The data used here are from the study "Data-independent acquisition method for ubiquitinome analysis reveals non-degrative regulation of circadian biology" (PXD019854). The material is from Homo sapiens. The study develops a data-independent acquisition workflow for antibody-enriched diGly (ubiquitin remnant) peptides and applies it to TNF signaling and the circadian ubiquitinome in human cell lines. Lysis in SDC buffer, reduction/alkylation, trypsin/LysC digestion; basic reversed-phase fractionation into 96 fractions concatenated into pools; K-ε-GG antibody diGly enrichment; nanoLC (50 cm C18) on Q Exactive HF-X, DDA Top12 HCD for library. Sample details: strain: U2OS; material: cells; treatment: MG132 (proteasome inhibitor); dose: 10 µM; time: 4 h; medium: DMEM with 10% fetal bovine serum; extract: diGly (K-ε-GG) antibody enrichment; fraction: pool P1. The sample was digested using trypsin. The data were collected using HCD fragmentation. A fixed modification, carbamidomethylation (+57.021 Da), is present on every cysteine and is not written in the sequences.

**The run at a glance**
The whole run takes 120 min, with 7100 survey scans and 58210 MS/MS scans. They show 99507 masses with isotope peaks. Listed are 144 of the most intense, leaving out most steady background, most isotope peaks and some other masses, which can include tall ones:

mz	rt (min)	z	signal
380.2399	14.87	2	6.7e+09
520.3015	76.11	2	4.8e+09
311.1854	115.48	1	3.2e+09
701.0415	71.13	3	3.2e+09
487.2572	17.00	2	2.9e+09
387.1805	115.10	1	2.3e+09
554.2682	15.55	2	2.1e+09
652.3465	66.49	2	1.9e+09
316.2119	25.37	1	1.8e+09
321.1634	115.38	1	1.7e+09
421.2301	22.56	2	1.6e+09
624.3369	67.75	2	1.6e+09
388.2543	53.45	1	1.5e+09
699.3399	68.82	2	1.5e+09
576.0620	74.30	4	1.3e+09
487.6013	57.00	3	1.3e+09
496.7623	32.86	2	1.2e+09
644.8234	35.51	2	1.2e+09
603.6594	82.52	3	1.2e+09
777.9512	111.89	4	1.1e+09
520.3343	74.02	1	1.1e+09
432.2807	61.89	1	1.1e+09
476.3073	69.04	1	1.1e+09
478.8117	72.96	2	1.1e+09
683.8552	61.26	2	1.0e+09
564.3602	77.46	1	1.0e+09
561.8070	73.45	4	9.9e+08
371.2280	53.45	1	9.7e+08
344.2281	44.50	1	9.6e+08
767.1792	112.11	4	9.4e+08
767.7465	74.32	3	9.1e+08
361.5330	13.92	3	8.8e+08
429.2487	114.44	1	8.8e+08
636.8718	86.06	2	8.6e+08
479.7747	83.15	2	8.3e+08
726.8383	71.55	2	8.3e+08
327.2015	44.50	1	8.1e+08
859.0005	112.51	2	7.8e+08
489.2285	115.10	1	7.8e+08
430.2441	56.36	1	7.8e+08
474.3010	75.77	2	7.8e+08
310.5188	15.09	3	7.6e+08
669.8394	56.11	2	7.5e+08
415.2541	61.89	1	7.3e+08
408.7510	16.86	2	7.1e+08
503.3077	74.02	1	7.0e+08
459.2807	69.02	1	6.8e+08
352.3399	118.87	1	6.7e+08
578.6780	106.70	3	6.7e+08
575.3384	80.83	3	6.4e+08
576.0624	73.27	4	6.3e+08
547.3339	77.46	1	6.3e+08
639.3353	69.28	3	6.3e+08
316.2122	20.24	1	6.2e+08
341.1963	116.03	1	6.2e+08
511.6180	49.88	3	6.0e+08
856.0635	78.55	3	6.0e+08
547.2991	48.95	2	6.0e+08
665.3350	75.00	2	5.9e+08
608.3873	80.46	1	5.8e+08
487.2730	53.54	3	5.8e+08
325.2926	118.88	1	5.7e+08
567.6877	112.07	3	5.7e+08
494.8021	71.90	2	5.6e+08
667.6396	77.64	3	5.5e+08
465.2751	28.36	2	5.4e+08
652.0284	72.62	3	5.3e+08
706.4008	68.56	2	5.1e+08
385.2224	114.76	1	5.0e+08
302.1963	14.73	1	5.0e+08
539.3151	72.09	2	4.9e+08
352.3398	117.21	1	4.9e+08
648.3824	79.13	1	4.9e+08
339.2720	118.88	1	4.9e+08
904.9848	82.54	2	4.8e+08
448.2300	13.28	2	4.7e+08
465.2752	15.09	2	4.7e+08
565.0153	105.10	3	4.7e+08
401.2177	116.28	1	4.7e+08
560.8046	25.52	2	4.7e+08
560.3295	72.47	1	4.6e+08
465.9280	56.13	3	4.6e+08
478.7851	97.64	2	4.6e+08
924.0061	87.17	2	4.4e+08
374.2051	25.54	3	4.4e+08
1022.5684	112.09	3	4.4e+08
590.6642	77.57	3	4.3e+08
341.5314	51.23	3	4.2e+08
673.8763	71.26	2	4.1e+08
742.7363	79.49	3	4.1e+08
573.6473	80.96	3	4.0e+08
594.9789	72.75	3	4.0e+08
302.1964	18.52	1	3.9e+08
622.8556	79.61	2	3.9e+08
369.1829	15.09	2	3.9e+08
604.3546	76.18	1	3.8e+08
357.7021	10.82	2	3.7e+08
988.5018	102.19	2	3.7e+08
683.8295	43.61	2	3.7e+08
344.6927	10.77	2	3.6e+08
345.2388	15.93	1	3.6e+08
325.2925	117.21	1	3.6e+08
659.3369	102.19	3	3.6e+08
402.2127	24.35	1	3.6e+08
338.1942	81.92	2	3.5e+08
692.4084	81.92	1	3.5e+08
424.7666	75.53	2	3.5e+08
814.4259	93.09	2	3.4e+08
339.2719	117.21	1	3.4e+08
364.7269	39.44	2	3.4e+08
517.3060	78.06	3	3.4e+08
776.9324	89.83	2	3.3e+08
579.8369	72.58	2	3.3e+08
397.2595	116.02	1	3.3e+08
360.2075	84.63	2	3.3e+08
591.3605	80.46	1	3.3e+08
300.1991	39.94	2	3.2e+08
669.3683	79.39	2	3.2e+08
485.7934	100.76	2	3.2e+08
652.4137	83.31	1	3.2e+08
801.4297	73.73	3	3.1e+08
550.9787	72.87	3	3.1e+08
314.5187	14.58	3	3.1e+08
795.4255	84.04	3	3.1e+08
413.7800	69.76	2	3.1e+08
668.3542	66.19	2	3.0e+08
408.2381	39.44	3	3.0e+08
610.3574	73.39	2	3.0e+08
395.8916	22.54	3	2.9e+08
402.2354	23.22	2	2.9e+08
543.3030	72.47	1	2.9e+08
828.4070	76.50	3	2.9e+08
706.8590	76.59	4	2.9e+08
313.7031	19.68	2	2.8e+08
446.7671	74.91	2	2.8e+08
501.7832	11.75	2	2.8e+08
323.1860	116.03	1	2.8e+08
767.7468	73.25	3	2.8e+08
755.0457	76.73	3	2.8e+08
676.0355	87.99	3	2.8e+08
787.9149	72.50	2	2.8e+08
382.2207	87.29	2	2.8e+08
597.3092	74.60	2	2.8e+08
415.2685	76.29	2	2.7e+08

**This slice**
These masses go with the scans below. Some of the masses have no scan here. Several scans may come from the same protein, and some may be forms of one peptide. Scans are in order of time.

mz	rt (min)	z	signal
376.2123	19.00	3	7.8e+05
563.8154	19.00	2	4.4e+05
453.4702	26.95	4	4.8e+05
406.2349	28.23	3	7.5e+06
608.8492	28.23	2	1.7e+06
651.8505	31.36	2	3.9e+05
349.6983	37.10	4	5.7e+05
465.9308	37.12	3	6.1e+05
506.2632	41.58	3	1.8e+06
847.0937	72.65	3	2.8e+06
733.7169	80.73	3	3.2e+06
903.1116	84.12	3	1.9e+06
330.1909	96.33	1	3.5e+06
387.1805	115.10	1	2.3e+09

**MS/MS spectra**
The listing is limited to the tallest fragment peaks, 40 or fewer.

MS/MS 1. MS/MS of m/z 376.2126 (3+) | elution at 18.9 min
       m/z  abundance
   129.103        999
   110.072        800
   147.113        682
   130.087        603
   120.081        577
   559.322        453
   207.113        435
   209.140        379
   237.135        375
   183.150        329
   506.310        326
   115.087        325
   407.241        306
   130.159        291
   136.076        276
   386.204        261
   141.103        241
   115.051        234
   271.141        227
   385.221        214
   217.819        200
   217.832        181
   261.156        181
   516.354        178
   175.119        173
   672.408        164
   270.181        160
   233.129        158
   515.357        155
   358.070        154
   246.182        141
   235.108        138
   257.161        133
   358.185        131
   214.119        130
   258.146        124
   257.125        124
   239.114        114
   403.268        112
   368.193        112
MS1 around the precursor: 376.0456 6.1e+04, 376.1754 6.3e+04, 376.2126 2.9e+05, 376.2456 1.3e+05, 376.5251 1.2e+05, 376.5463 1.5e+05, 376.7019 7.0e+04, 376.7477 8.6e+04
Explained peaks: y_1 +K 147.113, y_5 559.322, y_6 +L 672.408, y_8^2+ +K(gg)P 506.310, y_1-H2O 129.103, y_1-NH3 130.087, y_2-H2O 257.161, y_2-NH3 258.146, y_3-H2O 385.221, y_3-NH3 386.204, LGV internal 270.181
Rank 1: DK(gg)PLGVQQK 0.99
Source protein: DNA polymerase iota (POLI, Q9UNA4)

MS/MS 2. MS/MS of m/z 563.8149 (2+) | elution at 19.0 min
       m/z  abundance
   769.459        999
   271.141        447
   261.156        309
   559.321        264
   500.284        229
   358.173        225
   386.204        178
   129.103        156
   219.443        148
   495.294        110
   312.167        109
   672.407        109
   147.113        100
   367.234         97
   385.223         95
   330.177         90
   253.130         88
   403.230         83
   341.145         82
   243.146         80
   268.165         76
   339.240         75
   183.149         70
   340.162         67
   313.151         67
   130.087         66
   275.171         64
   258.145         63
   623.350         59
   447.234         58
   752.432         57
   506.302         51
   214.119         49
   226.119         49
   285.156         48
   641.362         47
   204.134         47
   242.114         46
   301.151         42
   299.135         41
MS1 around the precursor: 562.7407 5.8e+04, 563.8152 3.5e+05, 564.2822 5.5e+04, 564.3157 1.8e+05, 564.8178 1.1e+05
The same neutral mass as scan 1, at another charge and at about the same time. Shared peaks include that scan's y_1, y_5, y_6 and y_8^2+.
Explained peaks: y_1 +K 147.113, y_2 +Q 275.171, y_3 +Q 403.230, y_5 +GV 559.321, y_6 +L 672.407, y_7 +P 769.459, y_8^2+ +K(gg) 506.302, b_2 +DK(gg) 358.173, y_1-H2O 129.103, y_1-NH3 130.087, y_2-NH3 258.145, y_3-H2O 385.223, y_3-NH3 386.204, y_7-NH3 752.432, b_2-H2O 340.162, b_2-NH3 341.145, a_2 330.177, PLG internal 268.165, GVQ internal 285.156, PLGV internal 367.234, PLGVQ internal 495.294, PLGVQQ internal 623.350
Rank 1: DK(gg)PLGVQQK 0.99
Source protein: DNA polymerase iota (POLI, Q9UNA4)

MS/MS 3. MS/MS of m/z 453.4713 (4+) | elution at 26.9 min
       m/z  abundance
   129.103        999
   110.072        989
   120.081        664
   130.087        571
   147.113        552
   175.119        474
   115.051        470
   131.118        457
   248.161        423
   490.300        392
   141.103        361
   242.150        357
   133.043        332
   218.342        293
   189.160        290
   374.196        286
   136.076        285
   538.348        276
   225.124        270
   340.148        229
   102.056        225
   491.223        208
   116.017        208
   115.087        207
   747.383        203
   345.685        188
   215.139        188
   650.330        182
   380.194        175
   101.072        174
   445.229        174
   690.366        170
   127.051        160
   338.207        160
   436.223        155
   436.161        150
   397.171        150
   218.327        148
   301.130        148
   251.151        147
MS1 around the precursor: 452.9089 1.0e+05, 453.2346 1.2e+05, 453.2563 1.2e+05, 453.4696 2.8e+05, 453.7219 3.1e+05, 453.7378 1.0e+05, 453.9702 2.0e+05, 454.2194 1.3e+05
Explained peaks: y_1 +K 147.113, y_2 +T 248.161, y_3 +K(gg) 490.300, y_4 +C 650.330, y_5 +P 747.383, y_5^2+ 374.196, b_2 +LQ 242.150, y_1-H2O 129.103, y_1-NH3 130.087, b_2-NH3 225.124, EIH internal 380.194, Imm-Q 101.072, Imm-E 102.056, Imm-H 110.072, Imm-C(cam) 133.043
Rank 1: LQEIHPECGPCK(gg)TK 0.90
Source protein: General transcription factor 3C polypeptide 1 (GTF3C1, Q12789)

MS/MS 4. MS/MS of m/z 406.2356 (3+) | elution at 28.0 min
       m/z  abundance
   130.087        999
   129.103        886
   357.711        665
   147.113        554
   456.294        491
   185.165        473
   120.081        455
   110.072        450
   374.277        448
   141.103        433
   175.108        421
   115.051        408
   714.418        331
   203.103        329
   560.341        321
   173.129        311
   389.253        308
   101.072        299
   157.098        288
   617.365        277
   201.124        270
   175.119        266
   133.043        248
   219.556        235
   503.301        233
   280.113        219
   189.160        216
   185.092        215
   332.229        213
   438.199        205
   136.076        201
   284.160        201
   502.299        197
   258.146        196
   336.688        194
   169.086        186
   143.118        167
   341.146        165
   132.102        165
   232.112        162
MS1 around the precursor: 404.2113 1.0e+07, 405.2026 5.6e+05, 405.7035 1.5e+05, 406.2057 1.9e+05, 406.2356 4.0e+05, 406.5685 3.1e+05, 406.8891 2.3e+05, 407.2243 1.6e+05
Explained peaks: y_1 +K 147.113, y_2 +K(gg) 389.253, b_2 +TT 203.103, y_1-H2O 129.103, y_1-NH3 130.087, b_2-H2O 185.092, b_3-H2O 284.160, a_2 175.108, Imm-Q 101.072
Rank 1: TTVIQDGIK(gg)K 0.90
Source protein: General transcription factor 3C polypeptide 1 (GTF3C1, Q12789)

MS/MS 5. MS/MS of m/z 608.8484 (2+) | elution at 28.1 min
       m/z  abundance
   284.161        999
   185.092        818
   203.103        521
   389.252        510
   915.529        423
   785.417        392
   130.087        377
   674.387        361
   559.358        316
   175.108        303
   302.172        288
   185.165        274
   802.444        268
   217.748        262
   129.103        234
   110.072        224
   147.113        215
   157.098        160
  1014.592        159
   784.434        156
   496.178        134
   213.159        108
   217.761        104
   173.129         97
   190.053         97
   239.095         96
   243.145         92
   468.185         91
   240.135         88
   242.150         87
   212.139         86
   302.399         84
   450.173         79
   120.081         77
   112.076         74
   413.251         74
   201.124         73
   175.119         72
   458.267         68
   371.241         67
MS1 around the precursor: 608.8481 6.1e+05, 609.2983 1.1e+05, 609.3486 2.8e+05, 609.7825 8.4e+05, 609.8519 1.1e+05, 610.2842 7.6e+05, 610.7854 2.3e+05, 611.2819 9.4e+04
Same neutral mass as scan 4, in a different charge state and at about the same time. The peaks in common include scan 4's b_2, y_1 and y_2.
Explained peaks: y_1 +K 147.113, y_2 +K(gg) 389.252, y_4 +GI 559.358, y_5 +D 674.387, y_6 +Q 802.444, y_7 +I 915.529, y_7^2+ 458.267, y_8 +V 1014.592, b_2 +TT 203.103, b_3 +V 302.172, y_1-H2O 129.103, y_1-NH3 130.087, y_2-H2O 371.241, y_6-H2O 784.434, y_6-NH3 785.417, b_2-H2O 185.092, b_3-H2O 284.161, a_2 175.108, TV-CO internal 173.129, VI-CO internal 185.165, TV internal 201.124, VI internal 213.159, IQ internal 242.150, GIK(gg) internal 413.251
Rank 1: TTVIQDGIK(gg)K 0.99
Source protein: General transcription factor 3C polypeptide 1 (GTF3C1, Q12789)

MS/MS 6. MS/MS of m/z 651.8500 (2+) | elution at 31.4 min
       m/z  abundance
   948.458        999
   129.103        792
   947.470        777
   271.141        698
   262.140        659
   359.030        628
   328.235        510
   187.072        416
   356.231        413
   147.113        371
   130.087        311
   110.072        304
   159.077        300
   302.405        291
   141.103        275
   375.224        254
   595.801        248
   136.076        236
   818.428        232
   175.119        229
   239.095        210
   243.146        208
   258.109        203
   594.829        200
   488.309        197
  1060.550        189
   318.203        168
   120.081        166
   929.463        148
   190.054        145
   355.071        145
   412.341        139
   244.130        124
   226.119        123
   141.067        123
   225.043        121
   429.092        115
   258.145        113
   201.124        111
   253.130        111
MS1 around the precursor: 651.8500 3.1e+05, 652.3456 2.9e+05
Explained peaks: y_1 +K 147.113, y_2 +D 262.140, y_3 +L 375.224, y_4 +L 488.309, y_7 +NSE 818.428, y_8 +E 947.470, y_9 +I 1060.550, b_2 +K(gg)I 356.231, y_1-H2O 129.103, y_1-NH3 130.087, y_2-H2O 244.130, y_8-H2O 929.463, a_2 328.235
Rank 1: K(gg)IENSELLDK 0.99
Source protein: Zinc finger CCCH-type antiviral protein 1 (ZC3HAV1, Q7Z2W4)

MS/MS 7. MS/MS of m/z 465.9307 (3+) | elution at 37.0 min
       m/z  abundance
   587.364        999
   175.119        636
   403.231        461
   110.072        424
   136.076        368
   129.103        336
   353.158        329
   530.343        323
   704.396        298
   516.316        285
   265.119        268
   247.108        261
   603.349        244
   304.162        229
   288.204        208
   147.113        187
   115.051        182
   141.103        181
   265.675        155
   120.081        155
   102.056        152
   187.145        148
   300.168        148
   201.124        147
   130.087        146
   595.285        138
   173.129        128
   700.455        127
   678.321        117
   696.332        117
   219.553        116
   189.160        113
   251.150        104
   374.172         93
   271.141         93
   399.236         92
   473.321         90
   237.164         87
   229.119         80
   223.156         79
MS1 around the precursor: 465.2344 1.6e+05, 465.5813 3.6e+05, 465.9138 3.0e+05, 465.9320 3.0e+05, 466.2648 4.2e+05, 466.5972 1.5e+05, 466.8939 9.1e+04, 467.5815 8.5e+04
Explained peaks: y_1 +R 175.119, y_2 +L 288.204, y_3 +K(gg) 530.343, y_3^2+ 265.675, y_4 +G 587.364, y_5 +L 700.455, b_3 +TNH 353.158, b_5 +IE 595.285, b_6 +T 696.332, b_6-H2O 678.321, HI-CO internal 223.156, HI internal 251.150, GK(gg) internal 300.168, Imm-E 102.056, Imm-H 110.072
Rank 1: TNHIETLGK(gg)LR 0.99
Source protein: General transcription factor 3C polypeptide 1 (GTF3C1, Q12789)

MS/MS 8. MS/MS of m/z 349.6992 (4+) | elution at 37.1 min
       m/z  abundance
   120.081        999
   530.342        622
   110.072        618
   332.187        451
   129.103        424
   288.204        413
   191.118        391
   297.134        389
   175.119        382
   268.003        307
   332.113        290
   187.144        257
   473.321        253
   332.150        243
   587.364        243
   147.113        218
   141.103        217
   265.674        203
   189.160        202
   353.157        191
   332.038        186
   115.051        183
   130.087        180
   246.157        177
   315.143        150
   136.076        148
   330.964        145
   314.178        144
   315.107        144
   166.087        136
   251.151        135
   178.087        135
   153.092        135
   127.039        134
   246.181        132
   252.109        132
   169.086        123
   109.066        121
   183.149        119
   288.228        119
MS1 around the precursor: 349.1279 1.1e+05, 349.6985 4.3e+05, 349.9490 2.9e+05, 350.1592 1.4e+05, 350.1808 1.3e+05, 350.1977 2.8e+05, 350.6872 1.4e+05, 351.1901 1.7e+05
Same neutral mass as scan 7, in a different charge state and at about the same time. The peaks in common include that scan's b_3, y_1, y_2, y_3, y_3^2+ and y_4.
Explained peaks: y_1 +R 175.119, y_2 +L 288.204, y_3 +K(gg) 530.342, y_3^2+ 265.674, y_4 +G 587.364, b_3 +TNH 353.157, Imm-H 110.072
Rank 1: TNHIETLGK(gg)LR 0.99
Source protein: General transcription factor 3C polypeptide 1 (GTF3C1, Q12789)

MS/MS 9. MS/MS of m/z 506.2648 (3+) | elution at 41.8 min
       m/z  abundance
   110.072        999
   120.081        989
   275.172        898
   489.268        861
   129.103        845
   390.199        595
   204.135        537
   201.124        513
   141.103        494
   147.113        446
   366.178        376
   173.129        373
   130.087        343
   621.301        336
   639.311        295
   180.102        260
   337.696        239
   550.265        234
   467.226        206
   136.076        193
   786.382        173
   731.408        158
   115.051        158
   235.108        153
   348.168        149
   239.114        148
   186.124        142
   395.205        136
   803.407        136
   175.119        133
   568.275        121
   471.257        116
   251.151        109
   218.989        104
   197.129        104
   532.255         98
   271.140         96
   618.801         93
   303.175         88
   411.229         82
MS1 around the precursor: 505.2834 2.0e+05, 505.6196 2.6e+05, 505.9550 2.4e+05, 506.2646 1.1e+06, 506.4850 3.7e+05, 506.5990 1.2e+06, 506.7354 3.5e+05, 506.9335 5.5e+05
Explained peaks: y_1 +K 147.113, y_2 +G 204.135, y_3 +A 275.172, y_4 +D 390.199, y_5 +V 489.268, y_6 +K(gg) 731.408, b_3 +DLH 366.178, b_4 +T 467.226, b_5 +T 568.275, b_6 +A 639.311, b_7 +F 786.382, y_1-H2O 129.103, y_1-NH3 130.087, y_2-H2O 186.124, y_5-H2O 471.257, b_3-H2O 348.168, b_5-H2O 550.265, b_6-H2O 621.301, a_2 201.124, HT internal 239.114, LH internal 251.151, Imm-H 110.072, Imm-F 120.081
Rank 1: DLHTTAFK(gg)VDAGK 0.99
Source protein: General transcription factor 3C polypeptide 1 (GTF3C1, Q12789)

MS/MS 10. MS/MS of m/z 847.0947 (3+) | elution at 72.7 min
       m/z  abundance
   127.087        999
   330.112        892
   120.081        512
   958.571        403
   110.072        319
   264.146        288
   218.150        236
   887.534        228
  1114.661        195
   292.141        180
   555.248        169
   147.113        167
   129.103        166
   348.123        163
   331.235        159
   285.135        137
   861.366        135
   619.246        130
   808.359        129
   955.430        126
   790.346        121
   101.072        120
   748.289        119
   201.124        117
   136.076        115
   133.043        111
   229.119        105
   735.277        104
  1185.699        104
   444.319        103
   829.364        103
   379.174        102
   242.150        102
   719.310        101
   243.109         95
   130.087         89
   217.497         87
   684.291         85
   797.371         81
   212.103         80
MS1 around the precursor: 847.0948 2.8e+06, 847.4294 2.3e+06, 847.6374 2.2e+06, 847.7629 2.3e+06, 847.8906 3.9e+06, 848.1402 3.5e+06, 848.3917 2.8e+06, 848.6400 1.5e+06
Explained peaks: y_1 +K 147.113, y_2 +A 218.150, y_3 +L 331.235, y_4 +L 444.319, y_7 +SNK(gg) 887.534, y_8 +A 958.571, y_10 +GV 1114.661, y_11 +A 1185.699, b_3 +EAM(ox) 348.123, y_1-H2O 129.103, y_1-NH3 130.087, y_2-NH3 201.124, b_3-H2O 330.112, b_6-H2O 735.277, Imm-Q 101.072, Imm-C(cam) 133.043, Imm-Y 136.076
Rank 1: EAM(ox)YNQLGLTGCAGVASNK(gg)LLAK 0.90
Source protein: DNA polymerase iota (POLI, Q9UNA4)

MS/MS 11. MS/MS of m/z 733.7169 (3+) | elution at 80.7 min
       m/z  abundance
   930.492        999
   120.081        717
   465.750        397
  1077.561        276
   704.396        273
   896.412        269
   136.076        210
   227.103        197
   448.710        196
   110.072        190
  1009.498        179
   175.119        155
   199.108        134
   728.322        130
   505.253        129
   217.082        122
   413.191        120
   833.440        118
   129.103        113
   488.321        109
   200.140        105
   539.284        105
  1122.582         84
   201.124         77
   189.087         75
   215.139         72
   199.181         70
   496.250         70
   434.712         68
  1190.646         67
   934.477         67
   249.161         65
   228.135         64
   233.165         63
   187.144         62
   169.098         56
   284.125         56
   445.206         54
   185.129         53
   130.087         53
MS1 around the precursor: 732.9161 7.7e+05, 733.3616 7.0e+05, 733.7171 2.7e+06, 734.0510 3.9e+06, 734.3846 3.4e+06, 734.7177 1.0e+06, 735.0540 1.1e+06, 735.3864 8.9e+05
Explained peaks: y_1 +R 175.119, y_4 +LSI 488.321, y_6 +SE 704.396, y_7 +E 833.440, y_8 +P 930.492, y_8^2+ 465.750, y_9 +F 1077.561, y_9^2+ 539.284, y_10 +L 1190.646, b_3 +K(gg)SD 445.206, b_6 +PEG 728.322, b_7^2+ +P 413.191, b_8 +A 896.412, b_8^2+ 448.710, b_9 +L 1009.498, b_9^2+ 505.253, b_10 +L 1122.582, b_9-H2O^2+ 496.250, PA internal 169.098, AL internal 185.129, ES-CO internal 189.087, PE-CO internal 199.108, LS internal 201.124, ES internal 217.082, PE internal 227.103, PEG internal 284.125, Imm-F 120.081
Rank 1: K(gg)SDPEGPALLFPESELSIR 0.99
Source protein: Zinc transporter ZIP11 (SLC39A11, Q8N1S5)

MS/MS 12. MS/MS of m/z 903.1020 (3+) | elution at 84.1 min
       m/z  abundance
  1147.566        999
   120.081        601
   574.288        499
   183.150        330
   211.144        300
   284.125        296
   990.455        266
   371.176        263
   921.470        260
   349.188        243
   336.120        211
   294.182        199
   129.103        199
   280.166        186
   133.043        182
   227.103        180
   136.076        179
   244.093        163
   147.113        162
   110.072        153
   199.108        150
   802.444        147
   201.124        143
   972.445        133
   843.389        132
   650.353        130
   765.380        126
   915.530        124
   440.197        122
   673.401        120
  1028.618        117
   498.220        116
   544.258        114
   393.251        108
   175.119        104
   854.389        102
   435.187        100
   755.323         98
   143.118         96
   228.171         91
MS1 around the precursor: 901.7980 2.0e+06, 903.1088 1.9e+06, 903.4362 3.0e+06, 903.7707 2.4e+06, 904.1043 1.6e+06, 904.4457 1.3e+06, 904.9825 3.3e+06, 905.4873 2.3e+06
Explained peaks: y_1 +K 147.113, y_2 +F 294.182, y_3 +V 393.251, y_5 +QE 650.353, y_6 +D 765.380, y_8 +GV 921.470, y_10 +PE 1147.566, y_10^2+ 574.288, b_6 843.389, b_7 +F 990.455, b_8^2+ +P 544.258, y_1-H2O 129.103, b_7-H2O 972.445, PL-CO internal 183.150, PE-CO internal 199.108, SL internal 201.124, PL internal 211.144, PE internal 227.103, NE internal 244.093, PEG internal 284.125, PLC internal 371.176, PEGVD internal 498.220, Imm-F 120.081, Imm-C(cam) 133.043
Rank 1: EK(gg)DINEFPLCSLPEGVDQEVFK 0.90
Source protein: DNA polymerase iota (POLI, Q9UNA4)

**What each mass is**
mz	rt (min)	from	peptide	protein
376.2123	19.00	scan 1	DK(gg)PLGVQQK	POLI
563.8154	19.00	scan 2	DK(gg)PLGVQQK	POLI
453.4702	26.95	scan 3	LQEIHPECGPCK(gg)TK	GTF3C1
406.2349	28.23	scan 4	TTVIQDGIK(gg)K	GTF3C1
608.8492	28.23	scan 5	TTVIQDGIK(gg)K	GTF3C1
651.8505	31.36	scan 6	K(gg)IENSELLDK	ZC3HAV1
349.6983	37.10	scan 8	TNHIETLGK(gg)LR	GTF3C1
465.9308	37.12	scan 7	TNHIETLGK(gg)LR	GTF3C1
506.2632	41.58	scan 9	DLHTTAFK(gg)VDAGK	GTF3C1
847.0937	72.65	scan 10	EAM(ox)YNQLGLTGCAGVASNK(gg)LLAK	POLI
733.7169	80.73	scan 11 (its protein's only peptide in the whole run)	K(gg)SDPEGPALLFPESELSIR	SLC39A11 (rests on one peptide)
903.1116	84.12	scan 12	EK(gg)DINEFPLCSLPEGVDQEVFK	POLI
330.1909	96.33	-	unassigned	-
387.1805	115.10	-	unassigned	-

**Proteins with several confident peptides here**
- Scans 1, 2, 10 and 12: 3 peptides of DNA polymerase iota (POLI, Q9UNA4). These scans cover residues 77-85, 210-232 and 512-533 of its 740 residues.
- Scans 3, 4, 5, 7, 8 and 9: 4 peptides of General transcription factor 3C polypeptide 1 (GTF3C1, Q12789). These scans cover residues 196-208, 270-280, 310-323 and 677-686 of its 2109 residues.